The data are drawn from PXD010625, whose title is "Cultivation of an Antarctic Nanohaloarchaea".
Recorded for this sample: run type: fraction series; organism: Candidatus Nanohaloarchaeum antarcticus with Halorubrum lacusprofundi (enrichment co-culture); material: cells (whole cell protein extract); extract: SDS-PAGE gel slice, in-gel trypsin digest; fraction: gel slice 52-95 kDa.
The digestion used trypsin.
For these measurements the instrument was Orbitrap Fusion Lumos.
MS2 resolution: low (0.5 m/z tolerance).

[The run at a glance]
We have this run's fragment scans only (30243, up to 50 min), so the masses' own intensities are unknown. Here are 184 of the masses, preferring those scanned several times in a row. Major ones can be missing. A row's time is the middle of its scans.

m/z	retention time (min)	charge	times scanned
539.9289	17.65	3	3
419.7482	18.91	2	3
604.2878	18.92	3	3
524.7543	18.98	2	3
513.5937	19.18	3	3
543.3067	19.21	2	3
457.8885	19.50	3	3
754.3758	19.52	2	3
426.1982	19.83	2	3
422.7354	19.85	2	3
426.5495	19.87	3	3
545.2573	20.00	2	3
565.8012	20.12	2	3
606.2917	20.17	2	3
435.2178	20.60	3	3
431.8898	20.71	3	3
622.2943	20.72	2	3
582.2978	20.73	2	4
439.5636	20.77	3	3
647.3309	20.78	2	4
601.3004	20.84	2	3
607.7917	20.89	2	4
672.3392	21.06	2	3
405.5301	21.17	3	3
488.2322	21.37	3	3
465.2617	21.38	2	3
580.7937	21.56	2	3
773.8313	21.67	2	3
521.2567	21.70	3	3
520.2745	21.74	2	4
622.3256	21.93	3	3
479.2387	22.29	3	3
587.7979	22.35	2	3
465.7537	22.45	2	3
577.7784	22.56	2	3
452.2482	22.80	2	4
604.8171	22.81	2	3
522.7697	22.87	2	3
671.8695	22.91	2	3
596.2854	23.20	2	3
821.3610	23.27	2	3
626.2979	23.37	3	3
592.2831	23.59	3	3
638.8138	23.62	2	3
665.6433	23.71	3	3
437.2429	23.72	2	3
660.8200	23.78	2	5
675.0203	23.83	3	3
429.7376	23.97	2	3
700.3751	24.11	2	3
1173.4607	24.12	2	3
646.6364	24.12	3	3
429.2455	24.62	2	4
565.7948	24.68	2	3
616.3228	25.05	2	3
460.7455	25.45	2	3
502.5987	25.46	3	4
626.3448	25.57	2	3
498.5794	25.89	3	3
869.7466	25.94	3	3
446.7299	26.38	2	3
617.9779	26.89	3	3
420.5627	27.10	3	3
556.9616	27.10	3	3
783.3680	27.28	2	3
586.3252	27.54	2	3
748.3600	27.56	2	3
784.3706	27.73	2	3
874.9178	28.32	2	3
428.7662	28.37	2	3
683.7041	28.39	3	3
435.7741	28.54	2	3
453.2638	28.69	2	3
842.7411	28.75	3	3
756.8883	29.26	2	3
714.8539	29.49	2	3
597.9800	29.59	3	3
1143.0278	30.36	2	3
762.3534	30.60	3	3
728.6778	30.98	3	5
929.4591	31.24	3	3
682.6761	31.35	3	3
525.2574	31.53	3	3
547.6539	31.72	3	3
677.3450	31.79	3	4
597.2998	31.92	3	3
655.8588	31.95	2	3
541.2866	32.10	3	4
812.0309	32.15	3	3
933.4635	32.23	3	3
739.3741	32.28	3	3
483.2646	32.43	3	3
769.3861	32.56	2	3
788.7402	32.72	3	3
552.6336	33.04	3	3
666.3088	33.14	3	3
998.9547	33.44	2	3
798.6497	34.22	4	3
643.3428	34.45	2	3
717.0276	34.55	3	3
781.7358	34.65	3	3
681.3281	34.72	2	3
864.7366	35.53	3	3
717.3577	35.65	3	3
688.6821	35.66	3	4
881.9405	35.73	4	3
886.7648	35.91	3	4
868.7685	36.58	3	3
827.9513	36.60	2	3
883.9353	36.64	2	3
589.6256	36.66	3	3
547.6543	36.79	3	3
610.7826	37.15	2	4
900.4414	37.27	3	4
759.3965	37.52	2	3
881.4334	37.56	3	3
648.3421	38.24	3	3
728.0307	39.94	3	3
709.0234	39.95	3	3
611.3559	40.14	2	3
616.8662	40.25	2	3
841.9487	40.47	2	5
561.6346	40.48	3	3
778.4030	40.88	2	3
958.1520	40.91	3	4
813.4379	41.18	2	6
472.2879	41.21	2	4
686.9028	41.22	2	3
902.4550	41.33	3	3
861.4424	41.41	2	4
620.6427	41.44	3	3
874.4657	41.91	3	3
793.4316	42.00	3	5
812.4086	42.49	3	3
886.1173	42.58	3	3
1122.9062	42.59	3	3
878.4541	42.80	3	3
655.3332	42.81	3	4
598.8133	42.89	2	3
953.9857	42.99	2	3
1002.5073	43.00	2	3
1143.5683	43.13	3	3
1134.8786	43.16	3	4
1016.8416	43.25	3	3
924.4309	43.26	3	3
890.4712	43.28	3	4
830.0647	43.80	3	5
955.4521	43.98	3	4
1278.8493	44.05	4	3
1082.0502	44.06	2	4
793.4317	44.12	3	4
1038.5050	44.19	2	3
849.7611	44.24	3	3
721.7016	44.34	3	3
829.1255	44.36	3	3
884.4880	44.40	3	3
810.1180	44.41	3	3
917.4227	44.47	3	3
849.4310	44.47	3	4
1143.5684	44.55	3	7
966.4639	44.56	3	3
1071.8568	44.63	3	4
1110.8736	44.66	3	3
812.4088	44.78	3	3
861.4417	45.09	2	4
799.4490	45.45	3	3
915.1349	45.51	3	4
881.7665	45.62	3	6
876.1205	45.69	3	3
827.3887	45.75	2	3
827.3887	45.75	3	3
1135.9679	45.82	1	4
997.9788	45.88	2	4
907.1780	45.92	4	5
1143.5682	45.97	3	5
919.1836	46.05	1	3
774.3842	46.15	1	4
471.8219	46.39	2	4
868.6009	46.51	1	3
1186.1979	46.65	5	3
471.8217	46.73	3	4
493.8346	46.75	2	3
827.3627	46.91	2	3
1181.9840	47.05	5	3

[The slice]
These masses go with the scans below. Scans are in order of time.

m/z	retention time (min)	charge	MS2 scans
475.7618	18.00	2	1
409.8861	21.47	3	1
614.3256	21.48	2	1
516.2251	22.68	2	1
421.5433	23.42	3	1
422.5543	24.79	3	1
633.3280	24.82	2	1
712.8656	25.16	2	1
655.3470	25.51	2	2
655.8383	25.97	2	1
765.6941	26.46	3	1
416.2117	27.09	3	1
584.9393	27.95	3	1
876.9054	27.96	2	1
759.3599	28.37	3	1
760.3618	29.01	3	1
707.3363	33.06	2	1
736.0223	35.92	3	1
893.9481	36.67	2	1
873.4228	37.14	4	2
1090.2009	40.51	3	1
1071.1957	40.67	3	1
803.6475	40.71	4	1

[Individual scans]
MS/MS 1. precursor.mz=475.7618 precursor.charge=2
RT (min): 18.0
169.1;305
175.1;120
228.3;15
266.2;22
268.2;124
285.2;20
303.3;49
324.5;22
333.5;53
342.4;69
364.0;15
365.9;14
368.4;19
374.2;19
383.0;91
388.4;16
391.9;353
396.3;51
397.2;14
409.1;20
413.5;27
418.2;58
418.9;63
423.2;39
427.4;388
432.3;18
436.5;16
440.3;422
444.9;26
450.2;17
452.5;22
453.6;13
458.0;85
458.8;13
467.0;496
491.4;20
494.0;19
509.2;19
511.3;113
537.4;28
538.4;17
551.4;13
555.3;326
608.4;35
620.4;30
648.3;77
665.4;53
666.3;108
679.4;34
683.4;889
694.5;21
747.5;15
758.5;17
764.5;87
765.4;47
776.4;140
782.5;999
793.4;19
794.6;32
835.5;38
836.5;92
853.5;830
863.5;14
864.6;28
Candidates, best first:
- PAVQDHKR	99%
Assigned peaks:
169.1 → b2
175.1 → y1
268.2 → b3
303.3 → y2
342.4 → y5^2
383.0 → y6-H2O^2
391.9 → y6^2
396.3 → b4
397.2 → b4 M+1
423.2 → y3-NH3
427.4 → y7^2
440.3 → y3
467.0 → parent-H2O^2
511.3 → b5
537.4 → y4-H2O
555.3 → y4
620.4 → a6
648.3 → b6
665.4 → y5-H2O
666.3 → y5-NH3
683.4 → y5
764.5 → y6-H2O
776.4 → b7
782.5 → y6
835.5 → y7-H2O
836.5 → y7-NH3
853.5 → y7

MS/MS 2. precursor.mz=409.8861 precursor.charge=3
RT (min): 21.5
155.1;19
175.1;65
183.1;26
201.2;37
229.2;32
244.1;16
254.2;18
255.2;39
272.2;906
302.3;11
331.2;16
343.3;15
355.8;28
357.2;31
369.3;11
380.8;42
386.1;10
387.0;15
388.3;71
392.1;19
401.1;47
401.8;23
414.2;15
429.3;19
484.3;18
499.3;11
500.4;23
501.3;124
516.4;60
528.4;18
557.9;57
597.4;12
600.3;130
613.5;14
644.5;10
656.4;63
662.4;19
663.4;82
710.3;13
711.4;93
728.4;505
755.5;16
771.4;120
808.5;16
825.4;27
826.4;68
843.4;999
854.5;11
Candidates, best first:
- IDQVSAARDPR	99%
Assigned peaks:
175.1 → y1
201.2 → a2
229.2 → b2
255.2 → y2-NH3
272.2 → y2
357.2 → b3
500.4 → y9^2
557.9 → y10^2

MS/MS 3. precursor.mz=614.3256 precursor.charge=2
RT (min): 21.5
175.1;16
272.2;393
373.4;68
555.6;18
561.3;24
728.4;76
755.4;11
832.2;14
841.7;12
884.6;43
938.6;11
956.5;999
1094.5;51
Candidates, best first:
- IDQVSAARDPR	90%
Assigned peaks:
175.1 → y1
272.2 → y2
755.4 → y7-NH3
938.6 → b9-H2O
956.5 → b9

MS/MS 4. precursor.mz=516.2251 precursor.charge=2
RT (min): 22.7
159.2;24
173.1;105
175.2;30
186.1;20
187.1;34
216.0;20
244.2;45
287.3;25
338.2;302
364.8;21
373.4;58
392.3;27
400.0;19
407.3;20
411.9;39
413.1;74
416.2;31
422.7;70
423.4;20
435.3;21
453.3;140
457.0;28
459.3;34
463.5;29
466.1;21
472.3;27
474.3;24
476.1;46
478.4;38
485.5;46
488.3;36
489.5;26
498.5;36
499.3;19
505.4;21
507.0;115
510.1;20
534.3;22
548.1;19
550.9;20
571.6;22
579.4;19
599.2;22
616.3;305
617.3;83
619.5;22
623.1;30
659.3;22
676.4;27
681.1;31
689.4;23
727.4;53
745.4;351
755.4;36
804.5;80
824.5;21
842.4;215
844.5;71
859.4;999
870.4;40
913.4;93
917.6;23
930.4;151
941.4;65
Candidates, best first:
- TANEYDYR	99%
Assigned peaks:
173.1 → b2
175.2 → y1
287.3 → b3
338.2 → y2
416.2 → b4
435.3 → y3-H2O
453.3 → y3
507.0 → parent-H2O^2
616.3 → y4
617.3 → y4 M+1
727.4 → y5-H2O
745.4 → y5
842.4 → y6-NH3
859.4 → y6
913.4 → y7-NH3
930.4 → y7

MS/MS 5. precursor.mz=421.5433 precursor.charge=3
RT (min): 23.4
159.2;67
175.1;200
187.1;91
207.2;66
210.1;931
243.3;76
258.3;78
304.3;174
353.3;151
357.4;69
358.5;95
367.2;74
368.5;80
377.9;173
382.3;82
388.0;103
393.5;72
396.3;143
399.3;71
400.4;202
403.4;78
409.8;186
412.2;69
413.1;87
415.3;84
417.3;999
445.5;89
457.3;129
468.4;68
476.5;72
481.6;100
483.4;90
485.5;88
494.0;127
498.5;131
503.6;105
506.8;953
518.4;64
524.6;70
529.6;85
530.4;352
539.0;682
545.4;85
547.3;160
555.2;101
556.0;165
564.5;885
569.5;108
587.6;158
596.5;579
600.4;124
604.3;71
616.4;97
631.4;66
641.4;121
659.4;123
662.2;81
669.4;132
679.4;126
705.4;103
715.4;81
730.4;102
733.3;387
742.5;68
Candidates, best first:
- ADNRM[Oxidation]EILER	99%
Assigned peaks:
159.2 → a2
175.1 → y1
187.1 → b2
304.3 → y2
367.2 → b6^2
399.3 → y3-H2O
417.3 → y3
457.3 → b4
530.4 → y4
539.0 → y8^2
596.5 → y9^2
604.3 → b5
659.4 → y5
733.3 → b6

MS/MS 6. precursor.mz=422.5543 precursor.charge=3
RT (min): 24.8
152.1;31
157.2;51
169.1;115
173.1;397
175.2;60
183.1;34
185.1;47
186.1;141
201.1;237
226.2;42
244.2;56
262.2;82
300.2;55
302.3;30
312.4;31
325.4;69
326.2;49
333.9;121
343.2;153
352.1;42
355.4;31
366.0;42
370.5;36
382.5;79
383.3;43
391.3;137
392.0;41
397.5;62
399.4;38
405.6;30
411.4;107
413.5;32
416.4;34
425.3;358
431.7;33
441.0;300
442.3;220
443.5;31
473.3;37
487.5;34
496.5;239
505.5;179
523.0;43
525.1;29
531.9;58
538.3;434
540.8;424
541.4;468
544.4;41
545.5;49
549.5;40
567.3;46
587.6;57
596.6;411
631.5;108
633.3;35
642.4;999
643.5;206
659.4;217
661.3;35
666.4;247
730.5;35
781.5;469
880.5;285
Candidates, best first:
- GQAEVDKLYSR	99%
Assigned peaks:
157.2 → y1-H2O
169.1 → b2-NH3
175.2 → y1
186.1 → b2
244.2 → y2-H2O
262.2 → y2
333.9 → y5^2
391.3 → y6^2
425.3 → y3
441.0 → y7^2
496.5 → y8-H2O^2
505.5 → y8^2
538.3 → y4
540.8 → y9^2
666.4 → y5
781.5 → y6
880.5 → y7

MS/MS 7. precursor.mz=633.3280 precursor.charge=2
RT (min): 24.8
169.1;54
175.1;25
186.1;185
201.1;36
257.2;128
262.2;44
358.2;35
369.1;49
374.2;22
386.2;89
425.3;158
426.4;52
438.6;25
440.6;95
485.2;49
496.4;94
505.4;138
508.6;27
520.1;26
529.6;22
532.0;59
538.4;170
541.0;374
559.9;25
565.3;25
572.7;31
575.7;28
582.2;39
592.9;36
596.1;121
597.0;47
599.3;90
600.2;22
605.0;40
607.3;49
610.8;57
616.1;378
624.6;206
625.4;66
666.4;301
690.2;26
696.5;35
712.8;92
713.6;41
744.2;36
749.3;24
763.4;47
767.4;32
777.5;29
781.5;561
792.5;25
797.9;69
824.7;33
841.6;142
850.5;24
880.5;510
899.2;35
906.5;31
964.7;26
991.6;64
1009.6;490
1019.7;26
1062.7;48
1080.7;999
Same neutral mass as scan 6, at another charge and at about the same time. Shared peaks include that scan's y3, y4, y5, y6, y7, y7^2, y8^2 and y9^2.
Candidates, best first:
- GQAEVDKLYSR	99%
Assigned peaks:
169.1 → b2-NH3
175.1 → y1
186.1 → b2
257.2 → b3
262.2 → y2
358.2 → a4
369.1 → b4-NH3
386.2 → b4
425.3 → y3
426.4 → y3 M+1
440.6 → y7^2
485.2 → b5
496.4 → y8-H2O^2
505.4 → y8^2
538.4 → y4
541.0 → y9^2
596.1 → y10-H2O^2
605.0 → y10^2
624.6 → parent-H2O^2
666.4 → y5
763.4 → y6-H2O
781.5 → y6
841.6 → b8
880.5 → y7
991.6 → y8-H2O
1009.6 → y8
1062.7 → y9-H2O
1080.7 → y9

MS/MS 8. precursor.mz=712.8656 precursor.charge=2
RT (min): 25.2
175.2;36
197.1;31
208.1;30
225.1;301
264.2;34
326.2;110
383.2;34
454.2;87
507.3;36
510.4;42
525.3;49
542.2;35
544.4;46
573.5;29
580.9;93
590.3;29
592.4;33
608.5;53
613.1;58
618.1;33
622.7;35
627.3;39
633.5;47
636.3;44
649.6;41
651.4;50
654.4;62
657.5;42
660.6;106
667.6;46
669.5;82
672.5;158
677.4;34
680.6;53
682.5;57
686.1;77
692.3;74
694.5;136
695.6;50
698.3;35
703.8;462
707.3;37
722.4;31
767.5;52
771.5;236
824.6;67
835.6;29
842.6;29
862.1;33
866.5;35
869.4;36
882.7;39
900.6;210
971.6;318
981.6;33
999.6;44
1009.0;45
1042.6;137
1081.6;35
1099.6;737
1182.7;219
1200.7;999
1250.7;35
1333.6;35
Candidates, best first:
- SHTGAAEGGINAALR	99%
Assigned peaks:
175.2 → y1
197.1 → a2
225.1 → b2
326.2 → b3
383.2 → b4
454.2 → b5
507.3 → b6-H2O
525.3 → b6
544.4 → y5
636.3 → b7-H2O
654.4 → b7
657.5 → y6
660.6 → y14-H2O^2
669.5 → y14^2
703.8 → parent-H2O^2
771.5 → y8
900.6 → y9
971.6 → y10
1042.6 → y11
1081.6 → y12-H2O
1099.6 → y12
1182.7 → y13-H2O
1200.7 → y13
1250.7 → b14

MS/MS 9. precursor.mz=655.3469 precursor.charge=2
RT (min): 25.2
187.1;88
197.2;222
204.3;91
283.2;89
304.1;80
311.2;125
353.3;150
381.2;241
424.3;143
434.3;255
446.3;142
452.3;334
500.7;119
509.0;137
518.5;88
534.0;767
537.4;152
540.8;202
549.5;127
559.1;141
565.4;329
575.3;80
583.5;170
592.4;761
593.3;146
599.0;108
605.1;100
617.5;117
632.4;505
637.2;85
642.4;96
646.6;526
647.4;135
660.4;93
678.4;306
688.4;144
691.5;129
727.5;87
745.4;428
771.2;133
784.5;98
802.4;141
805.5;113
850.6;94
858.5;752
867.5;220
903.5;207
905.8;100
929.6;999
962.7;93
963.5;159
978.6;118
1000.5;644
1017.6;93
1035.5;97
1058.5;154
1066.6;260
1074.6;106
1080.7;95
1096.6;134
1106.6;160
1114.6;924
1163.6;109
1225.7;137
Candidates, best first:
- GSVHALLGENGAGK	99%
Assigned peaks:
187.1 → y2-NH3
204.3 → y2
353.3 → a4
381.2 → b4
424.3 → a5
434.3 → b5-H2O
446.3 → y5
452.3 → b5
534.0 → y11^2
537.4 → a6
565.4 → b6
575.3 → y6
583.5 → y12^2
632.4 → y7
646.6 → parent-H2O^2
660.4 → b7-H2O
678.4 → b7
727.5 → y8-H2O
745.4 → y8
858.5 → y9
929.6 → y10
978.6 → b10
1017.6 → b11-H2O
1035.5 → b11
1066.6 → y11
1106.6 → b12
1163.6 → b13

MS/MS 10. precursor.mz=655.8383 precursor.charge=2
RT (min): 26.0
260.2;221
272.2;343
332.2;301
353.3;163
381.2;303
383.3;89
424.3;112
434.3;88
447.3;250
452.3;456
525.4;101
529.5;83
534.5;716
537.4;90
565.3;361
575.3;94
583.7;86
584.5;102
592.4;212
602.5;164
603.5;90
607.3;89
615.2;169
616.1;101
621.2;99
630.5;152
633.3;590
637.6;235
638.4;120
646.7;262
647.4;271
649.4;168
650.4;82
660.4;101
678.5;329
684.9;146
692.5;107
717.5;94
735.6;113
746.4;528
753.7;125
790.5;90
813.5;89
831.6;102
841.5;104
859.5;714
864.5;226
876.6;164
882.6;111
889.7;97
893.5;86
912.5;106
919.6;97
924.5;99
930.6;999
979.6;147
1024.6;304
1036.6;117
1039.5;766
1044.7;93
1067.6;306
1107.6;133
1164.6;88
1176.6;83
Against scan 9, the neutral mass is about 0.98 Da heavier. Recurring here: that scan's b4, b5, b6, b7 and y11^2.
Candidates, best first:
- GSVHALLGEN[Deamidated]GAGK	99%
Assigned peaks:
332.2 → y4
353.3 → a4
381.2 → b4
424.3 → a5
434.3 → b5-H2O
447.3 → y5
452.3 → b5
534.5 → y11^2
537.4 → a6
565.3 → b6
633.3 → y7
660.4 → b7-H2O
678.5 → b7
717.5 → b8-H2O
735.6 → b8
746.4 → y8
841.5 → y9-H2O
859.5 → y9
864.5 → b9
912.5 → y10-H2O
930.6 → y10
979.6 → b10
1036.6 → b11
1067.6 → y11
1107.6 → b12
1164.6 → b13

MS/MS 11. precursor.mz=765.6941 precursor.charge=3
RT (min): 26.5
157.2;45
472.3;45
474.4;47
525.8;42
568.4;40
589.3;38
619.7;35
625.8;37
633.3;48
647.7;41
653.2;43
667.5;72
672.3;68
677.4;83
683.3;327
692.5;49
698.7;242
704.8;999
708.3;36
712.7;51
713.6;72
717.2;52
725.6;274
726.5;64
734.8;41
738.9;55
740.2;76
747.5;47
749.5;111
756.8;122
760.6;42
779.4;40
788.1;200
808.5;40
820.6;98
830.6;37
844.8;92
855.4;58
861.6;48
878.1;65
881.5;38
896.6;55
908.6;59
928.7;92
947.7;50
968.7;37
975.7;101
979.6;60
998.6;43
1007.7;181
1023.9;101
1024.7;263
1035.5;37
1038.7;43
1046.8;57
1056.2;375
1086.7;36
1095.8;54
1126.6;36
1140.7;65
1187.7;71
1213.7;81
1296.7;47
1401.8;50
Candidates, best first:
- AIPGTTDAAHM[Oxidation]STGLEHDELGR	99%
Assigned peaks:
474.4 → y4
589.3 → y5
698.7 → y20-H2O^3 or y20-NH3^3
704.8 → y20^3
708.3 → y6-H2O
749.5 → y13^2
820.6 → y15^2
844.8 → b17-H2O^2
855.4 → y7
878.1 → y16^2
928.7 → y17^2
968.7 → y8
975.7 → b19^2
1007.7 → y19^2
1023.9 → b20-H2O^2 or b20-NH3^2
1056.2 → y20^2
1126.6 → y10
1213.7 → y11

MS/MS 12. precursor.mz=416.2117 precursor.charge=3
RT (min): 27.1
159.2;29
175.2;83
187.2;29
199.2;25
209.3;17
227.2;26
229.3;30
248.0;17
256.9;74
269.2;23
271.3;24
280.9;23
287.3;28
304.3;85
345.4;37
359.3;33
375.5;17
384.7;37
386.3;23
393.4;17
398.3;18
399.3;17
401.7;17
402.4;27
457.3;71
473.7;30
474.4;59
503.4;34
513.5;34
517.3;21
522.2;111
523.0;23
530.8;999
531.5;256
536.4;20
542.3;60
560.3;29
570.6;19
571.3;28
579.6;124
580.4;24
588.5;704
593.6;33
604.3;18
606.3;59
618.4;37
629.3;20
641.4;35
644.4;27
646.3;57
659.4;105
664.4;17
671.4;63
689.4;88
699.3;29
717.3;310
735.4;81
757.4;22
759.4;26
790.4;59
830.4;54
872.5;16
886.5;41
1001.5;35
Compared with scan 5, this peptide measures about 15.99 Da lighter. Recurring here: scan 5's b2, b4, y1, y2 and y5. Shifted by that mass, divided by the ion's charge: scan 5's b6 to 717.3, b6^2 to 359.3, y8^2 to 530.8, y9^2 to 588.5.
Candidates, best first:
- ADNRMEILER	99%
Assigned peaks:
159.2 → a2
175.2 → y1
187.2 → b2
229.3 → b4^2
304.3 → y2
359.3 → b6^2
457.3 → b4
473.7 → y7^2
522.2 → y8-H2O^2 or y8-NH3^2
530.8 → y8^2
571.3 → b5-NH3
579.6 → y9-H2O^2
588.5 → y9^2
641.4 → y5-H2O
659.4 → y5
689.4 → a6
699.3 → b6-H2O
717.3 → b6
790.4 → y6
830.4 → b7

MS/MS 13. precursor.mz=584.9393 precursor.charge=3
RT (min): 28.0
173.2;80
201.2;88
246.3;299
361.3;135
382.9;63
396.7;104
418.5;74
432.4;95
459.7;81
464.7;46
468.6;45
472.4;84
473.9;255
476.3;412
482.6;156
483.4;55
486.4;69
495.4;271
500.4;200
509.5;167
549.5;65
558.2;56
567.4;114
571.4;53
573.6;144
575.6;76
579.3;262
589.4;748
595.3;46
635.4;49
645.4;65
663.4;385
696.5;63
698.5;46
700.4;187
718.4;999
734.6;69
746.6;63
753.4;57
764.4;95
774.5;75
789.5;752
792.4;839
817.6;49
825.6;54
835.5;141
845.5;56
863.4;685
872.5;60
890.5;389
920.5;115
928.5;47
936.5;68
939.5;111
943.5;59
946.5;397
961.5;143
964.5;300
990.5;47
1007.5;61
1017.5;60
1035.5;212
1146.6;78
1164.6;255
Candidates, best first:
- ERDVYEATAELDDAR	99%
Assigned peaks:
201.2 → b3^2
246.3 → y2
361.3 → y3
396.7 → b6^2
432.4 → b7^2
472.4 → y9-H2O^2 or a4
473.9 → b8-H2O^2
476.3 → y4
500.4 → b4
509.5 → b9-H2O^2
571.4 → y5-H2O
579.3 → parent-H2O^3
589.4 → y5
635.4 → a5
645.4 → b5-H2O
663.4 → b5
700.4 → y6-H2O
718.4 → y6
734.6 → y13^2
764.4 → a6
774.5 → b6-H2O
789.5 → y7
792.4 → b6
845.5 → b7-H2O
863.4 → b7
872.5 → y8-H2O
890.5 → y8
943.5 → y9-H2O
946.5 → b8-H2O
961.5 → y9
964.5 → b8
1017.5 → b9-H2O
1035.5 → b9
1146.6 → b10-H2O
1164.6 → b10

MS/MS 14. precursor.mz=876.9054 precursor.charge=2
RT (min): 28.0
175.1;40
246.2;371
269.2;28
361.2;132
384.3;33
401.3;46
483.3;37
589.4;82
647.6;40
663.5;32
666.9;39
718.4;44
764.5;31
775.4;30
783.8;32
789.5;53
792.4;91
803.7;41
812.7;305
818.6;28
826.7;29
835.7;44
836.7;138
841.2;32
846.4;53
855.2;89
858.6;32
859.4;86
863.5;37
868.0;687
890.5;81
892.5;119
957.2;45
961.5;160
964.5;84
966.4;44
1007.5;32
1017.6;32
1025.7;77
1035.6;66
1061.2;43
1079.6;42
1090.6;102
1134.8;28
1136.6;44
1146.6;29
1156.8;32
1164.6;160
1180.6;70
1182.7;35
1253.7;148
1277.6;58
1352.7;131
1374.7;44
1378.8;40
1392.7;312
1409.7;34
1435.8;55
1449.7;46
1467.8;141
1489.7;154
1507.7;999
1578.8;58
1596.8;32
The same neutral mass as scan 13, in a different charge state and at about the same time. The peaks in common include scan 13's b10, y2, y3, y5, y6, y7, y8 and y9.
Candidates, best first:
- ERDVYEATAELDDAR	99%
Assigned peaks:
175.1 → y1
246.2 → y2
269.2 → b2-NH3
361.2 → y3
384.3 → b3-NH3
401.3 → b3
483.3 → b4-NH3
589.4 → y5
663.5 → b5
718.4 → y6
764.5 → a6
775.4 → b6-NH3
789.5 → y7
792.4 → b6
812.7 → y14^2
846.4 → b7-NH3
863.5 → b7
868.0 → parent-H2O^2
890.5 → y8
961.5 → y9
964.5 → b8
1007.5 → a9
1017.6 → b9-H2O
1035.6 → b9
1090.6 → y10
1136.6 → a10
1146.6 → b10-H2O
1164.6 → b10
1253.7 → y11
1277.6 → b11
1352.7 → y12
1374.7 → b12-H2O
1392.7 → b12
1449.7 → y13-H2O
1467.8 → y13
1489.7 → b13-H2O
1507.7 → b13
1578.8 → b14

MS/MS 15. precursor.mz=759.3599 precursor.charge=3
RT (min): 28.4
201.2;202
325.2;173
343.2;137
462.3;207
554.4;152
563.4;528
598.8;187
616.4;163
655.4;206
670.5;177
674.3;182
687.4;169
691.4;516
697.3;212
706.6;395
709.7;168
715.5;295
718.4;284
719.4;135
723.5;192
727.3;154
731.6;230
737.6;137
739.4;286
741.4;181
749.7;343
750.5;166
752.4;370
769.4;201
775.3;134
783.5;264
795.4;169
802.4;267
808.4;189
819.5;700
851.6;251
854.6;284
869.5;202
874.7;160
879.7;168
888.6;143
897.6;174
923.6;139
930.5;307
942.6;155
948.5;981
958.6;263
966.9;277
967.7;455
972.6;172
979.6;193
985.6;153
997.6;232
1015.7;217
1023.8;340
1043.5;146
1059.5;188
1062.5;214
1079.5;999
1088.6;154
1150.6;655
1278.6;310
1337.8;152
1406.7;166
Candidates, best first:
- EVNPSKDVQQAMEQQTSAER at M+1	99%
Assigned peaks:
201.2 → a2
325.2 → b3-H2O
343.2 → b3
462.3 → y4
554.4 → b10-H2O^2
563.4 → y5
598.8 → b11^2
655.4 → b6
691.4 → y6
752.4 → b7-H2O
819.5 → y7
851.6 → b8-H2O
869.5 → b8
930.5 → y8-H2O
948.5 → y8
979.6 → b9-H2O
997.6 → b9
1023.8 → y18^2
1062.5 → y9-NH3
1079.5 → y9
1150.6 → y10
1278.6 → y11
1406.7 → y12

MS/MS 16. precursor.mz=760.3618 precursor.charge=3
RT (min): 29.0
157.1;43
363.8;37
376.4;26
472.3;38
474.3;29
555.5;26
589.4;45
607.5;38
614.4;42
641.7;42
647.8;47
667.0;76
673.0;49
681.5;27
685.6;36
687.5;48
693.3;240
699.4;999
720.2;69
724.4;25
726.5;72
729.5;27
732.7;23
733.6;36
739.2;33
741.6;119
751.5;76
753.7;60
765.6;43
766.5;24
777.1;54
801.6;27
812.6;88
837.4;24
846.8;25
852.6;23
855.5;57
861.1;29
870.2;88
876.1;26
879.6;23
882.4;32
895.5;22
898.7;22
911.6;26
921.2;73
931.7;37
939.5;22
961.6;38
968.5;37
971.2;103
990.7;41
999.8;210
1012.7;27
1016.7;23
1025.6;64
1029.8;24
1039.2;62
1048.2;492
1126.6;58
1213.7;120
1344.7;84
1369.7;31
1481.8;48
Relative to scan 11, the neutral mass is about 16.00 Da lighter. Shared peaks include scan 11's y4, y5, y7, y10 and y11. Moved by the same mass, divided by the ion's charge: that scan's y13^2 to 741.6, y15^2 to 812.6, y16^2 to 870.2, y19^2 to 999.8, y20^2 to 1048.2.
Candidates, best first:
- AIPGTTDAAHMSTGLEHDELGR	99%
Assigned peaks:
363.8 → y6^2
474.3 → y4
589.4 → y5
607.5 → y11^2
673.0 → y12^2
693.3 → y20-H2O^3 or y20-NH3^3
699.4 → y20^3
726.5 → y6
741.6 → y13^2
777.1 → y14^2
812.6 → y15^2
855.5 → y7
870.2 → y16^2
971.2 → y18^2
999.8 → y19^2
1025.6 → y9
1048.2 → y20^2
1126.6 → y10
1213.7 → y11
1344.7 → y12
1481.8 → y13

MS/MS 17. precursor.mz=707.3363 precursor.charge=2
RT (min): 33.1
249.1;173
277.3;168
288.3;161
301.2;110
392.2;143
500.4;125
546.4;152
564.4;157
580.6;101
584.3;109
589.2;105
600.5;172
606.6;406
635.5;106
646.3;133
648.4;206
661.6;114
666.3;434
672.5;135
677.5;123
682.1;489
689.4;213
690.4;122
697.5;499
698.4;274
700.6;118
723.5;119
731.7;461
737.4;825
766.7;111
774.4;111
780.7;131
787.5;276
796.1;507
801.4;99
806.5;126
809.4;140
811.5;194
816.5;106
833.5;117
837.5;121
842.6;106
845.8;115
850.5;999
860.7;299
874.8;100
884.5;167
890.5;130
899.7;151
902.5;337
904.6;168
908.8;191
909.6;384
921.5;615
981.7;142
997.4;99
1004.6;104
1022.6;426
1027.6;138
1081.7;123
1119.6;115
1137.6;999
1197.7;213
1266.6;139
Candidates, best first:
- FEDTALANFTER	99%
Assigned peaks:
249.1 → a2
277.3 → b2
392.2 → b3
564.4 → b5
666.3 → y5
677.5 → b6
737.4 → y6
833.5 → y7-NH3
850.5 → y7
921.5 → y8
1004.6 → y9-H2O
1022.6 → y9
1119.6 → y10-H2O
1137.6 → y10
1266.6 → y11

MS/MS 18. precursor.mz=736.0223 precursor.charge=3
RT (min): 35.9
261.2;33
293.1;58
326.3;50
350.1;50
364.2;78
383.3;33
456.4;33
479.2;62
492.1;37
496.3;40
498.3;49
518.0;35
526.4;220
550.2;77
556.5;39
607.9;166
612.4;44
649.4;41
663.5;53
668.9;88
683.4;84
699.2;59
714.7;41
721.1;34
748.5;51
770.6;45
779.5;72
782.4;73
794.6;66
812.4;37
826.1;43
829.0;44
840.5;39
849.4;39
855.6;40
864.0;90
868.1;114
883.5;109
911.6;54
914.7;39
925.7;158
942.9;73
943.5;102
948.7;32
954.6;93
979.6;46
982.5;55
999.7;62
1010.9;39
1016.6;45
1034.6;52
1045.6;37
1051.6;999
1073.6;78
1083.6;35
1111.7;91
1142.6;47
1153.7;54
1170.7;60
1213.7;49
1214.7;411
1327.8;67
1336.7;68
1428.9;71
Candidates, best first:
- DAYEAVETIYPATVANWHR	99%
Assigned peaks:
350.1 → b3
479.2 → b4
498.3 → y3
526.4 → y9^2
550.2 → b5
607.9 → y10^2
612.4 → y4
649.4 → b6
683.4 → y5
779.5 → y13^2
782.4 → y6
829.0 → y14^2
883.5 → y7
954.6 → y8
1016.6 → b18^2
1034.6 → y9-NH3
1051.6 → y9
1214.7 → y10
1327.8 → y11
1428.9 → y12

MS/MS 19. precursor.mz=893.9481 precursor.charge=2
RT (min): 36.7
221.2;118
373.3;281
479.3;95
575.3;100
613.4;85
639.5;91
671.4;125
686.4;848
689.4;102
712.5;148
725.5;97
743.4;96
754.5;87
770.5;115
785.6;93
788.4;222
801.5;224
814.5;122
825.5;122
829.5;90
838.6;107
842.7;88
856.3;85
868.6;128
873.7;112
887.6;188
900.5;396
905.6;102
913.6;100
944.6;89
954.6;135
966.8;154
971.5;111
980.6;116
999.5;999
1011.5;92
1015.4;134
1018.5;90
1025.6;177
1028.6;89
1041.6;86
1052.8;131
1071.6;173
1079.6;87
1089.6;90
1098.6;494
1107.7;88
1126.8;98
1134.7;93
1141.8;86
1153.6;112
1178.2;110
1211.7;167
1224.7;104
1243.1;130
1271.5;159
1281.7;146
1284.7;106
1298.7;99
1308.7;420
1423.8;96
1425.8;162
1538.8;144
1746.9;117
Candidates, best first:
- TFDDPLVVVDPTDPTR	99%
Assigned peaks:
221.2 → a2
373.3 → y3
479.3 → b4
671.4 → b6-H2O
686.4 → y6
689.4 → b6
712.5 → y13^2
788.4 → b7
801.5 → y7
887.6 → b8
900.5 → y8
999.5 → y9
1098.6 → y10
1211.7 → y11
1281.7 → b12-H2O
1308.7 → y12
1423.8 → y13
1538.8 → y14

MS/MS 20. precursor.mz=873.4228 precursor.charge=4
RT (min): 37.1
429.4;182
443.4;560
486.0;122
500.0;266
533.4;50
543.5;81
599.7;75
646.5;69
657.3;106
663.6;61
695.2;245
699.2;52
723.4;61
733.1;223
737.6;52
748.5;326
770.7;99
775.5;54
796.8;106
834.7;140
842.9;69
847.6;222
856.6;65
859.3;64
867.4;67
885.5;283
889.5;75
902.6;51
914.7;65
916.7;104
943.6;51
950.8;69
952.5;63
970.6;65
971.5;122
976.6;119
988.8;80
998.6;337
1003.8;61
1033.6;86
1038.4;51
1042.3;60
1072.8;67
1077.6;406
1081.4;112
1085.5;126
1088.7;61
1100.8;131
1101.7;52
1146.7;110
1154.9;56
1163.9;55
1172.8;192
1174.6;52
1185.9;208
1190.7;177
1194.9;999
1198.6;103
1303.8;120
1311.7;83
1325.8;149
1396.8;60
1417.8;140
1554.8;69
Candidates, best first:
- TRDFLDHLPESVEEYHNLITSNEIFQM[Carbamidomethyl]R	20%
- TRDFLDHLPESVEEYHNLITSNE[Carbamidomethyl]IFQMR	15%
Assigned peaks for the first candidate:
443.4 → b7^2
500.0 → b8^2
657.3 → b16^3
695.2 → b17^3
733.1 → b18^3
748.5 → b6
770.7 → b13^2 or b19^3
867.4 → b7-H2O
885.5 → b7
916.7 → b15^2
970.6 → a8
998.6 → b8
1042.3 → b17^2
1077.6 → b9-H2O
1198.6 → y19^2
1303.8 → y21^2
1311.7 → b11

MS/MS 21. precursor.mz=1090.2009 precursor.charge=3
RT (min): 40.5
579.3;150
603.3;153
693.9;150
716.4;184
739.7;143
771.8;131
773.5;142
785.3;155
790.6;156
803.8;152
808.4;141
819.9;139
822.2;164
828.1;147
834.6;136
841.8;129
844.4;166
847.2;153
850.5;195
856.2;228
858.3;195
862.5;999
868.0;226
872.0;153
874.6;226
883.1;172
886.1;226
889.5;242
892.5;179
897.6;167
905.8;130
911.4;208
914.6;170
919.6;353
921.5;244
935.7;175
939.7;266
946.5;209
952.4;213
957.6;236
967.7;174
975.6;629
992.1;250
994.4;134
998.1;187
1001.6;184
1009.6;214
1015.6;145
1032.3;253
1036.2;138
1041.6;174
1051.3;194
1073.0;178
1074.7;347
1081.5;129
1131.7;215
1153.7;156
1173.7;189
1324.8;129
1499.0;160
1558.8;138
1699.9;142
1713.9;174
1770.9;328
Candidates, best first:
- IVD[Carbamidomethyl]GETVFDGDHDEIAPDLVVIPADGFDLK	10%
- [Carbamidomethyl]-IVDGETVFDGDHDEIAPDLVVIPADGFDLK	10%
- IVDGE[Carbamidomethyl]TVFDGDHDEIAPDLVVIPADGFDLK	5%
- IVDGETVFD[Carbamidomethyl]GDHDEIAPDLVVIPADGFDLK	5%
Assigned peaks for the first candidate:
579.3 → y5
850.5 → b15^2
862.5 → y8
886.1 → b16^2
975.6 → y9
992.1 → b18^2
1015.6 → b9-H2O
1074.7 → y10
1173.7 → y11
1499.0 → y14
1699.9 → b15
1770.9 → b16

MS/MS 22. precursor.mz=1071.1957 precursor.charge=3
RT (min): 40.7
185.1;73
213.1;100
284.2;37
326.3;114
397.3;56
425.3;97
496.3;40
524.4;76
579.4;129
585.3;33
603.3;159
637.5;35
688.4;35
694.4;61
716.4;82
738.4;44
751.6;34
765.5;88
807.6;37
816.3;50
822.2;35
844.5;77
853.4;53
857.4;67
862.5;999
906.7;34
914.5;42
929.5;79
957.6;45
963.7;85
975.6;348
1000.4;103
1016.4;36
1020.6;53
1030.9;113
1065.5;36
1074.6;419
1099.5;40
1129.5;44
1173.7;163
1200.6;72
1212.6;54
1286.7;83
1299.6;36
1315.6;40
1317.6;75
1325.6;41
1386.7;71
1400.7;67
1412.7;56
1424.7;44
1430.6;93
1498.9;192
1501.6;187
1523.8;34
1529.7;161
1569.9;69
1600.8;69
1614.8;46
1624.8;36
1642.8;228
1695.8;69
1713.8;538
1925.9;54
Candidates, best first:
- IVDGETVFDGDHDEIAPDLVVIPADGFDLK	90%
Assigned peaks:
185.1 → a2
213.1 → b2
496.3 → b5-H2O
579.4 → y5
694.4 → y6
765.5 → y7 or b14^2
844.5 → y8-H2O
857.4 → b16^2
862.5 → y8
906.7 → y17^2
957.6 → y9-H2O
963.7 → b18^2
975.6 → y9
1000.4 → y28^3
1074.6 → y10
1173.7 → y11
1286.7 → y12
1400.7 → b13
1498.9 → y14
1501.6 → a14
1529.7 → b14
1569.9 → y15
1624.8 → b15-H2O
1642.8 → b15
1695.8 → b16-H2O
1713.8 → b16
1925.9 → b18

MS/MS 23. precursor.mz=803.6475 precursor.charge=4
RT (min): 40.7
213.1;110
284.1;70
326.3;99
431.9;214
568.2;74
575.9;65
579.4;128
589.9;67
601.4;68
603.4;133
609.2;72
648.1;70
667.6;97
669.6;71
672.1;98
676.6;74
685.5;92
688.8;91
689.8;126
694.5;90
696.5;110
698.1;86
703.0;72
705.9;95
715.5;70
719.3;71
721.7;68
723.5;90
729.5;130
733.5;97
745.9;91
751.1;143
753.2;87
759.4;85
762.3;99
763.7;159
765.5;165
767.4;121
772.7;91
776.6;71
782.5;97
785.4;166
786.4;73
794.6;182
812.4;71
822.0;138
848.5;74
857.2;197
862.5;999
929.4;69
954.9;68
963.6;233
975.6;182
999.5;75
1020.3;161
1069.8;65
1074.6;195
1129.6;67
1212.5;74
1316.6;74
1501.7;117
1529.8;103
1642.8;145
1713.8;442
Same neutral mass as scan 22, at another charge and at about the same time. Recurring here: scan 22's b15, b16, b18^2, y5, y6, y8, y9 and y10.
Candidates, best first:
- IVDGETVFDGDHDEIAPDLVVIPADGFDLK	90%
Assigned peaks:
213.1 → b2
431.9 → y8^2
579.4 → y5
688.8 → y19^3
694.5 → y6
765.5 → y7 or b14^2
776.6 → y15-H2O^2
785.4 → y15^2
822.0 → b15^2
848.5 → b16-H2O^2
862.5 → y8
963.6 → b18^2
975.6 → y9
1020.3 → b19^2
1069.8 → b20^2
1074.6 → y10
1501.7 → a14
1529.8 → b14
1642.8 → b15
1713.8 → b16

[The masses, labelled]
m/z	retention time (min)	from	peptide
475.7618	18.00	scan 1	PAVQDHKR
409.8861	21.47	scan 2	IDQVSAARDPR
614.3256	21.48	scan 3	IDQVSAARDPR
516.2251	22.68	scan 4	TANEYDYR
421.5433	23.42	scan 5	ADNRM[Oxidation]EILER
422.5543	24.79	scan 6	GQAEVDKLYSR
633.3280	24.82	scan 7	GQAEVDKLYSR
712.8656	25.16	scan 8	SHTGAAEGGINAALR
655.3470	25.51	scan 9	GSVHALLGENGAGK
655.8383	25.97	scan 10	GSVHALLGEN[Deamidated]GAGK
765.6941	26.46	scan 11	AIPGTTDAAHM[Oxidation]STGLEHDELGR
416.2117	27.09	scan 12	ADNRMEILER
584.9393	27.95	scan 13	ERDVYEATAELDDAR
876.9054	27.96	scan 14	ERDVYEATAELDDAR
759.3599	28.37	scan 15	EVNPSKDVQQAMEQQTSAER at M+1
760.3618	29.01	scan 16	AIPGTTDAAHMSTGLEHDELGR
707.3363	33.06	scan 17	FEDTALANFTER
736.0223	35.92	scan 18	DAYEAVETIYPATVANWHR
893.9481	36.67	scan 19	TFDDPLVVVDPTDPTR
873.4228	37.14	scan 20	TRDFLDHLPESVEEYHNLITSNEIFQM[Carbamidomethyl]R (only a guess)
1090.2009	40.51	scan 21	IVD[Carbamidomethyl]GETVFDGDHDEIAPDLVVIPADGFDLK (only a guess)
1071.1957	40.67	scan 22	IVDGETVFDGDHDEIAPDLVVIPADGFDLK
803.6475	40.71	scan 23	IVDGETVFDGDHDEIAPDLVVIPADGFDLK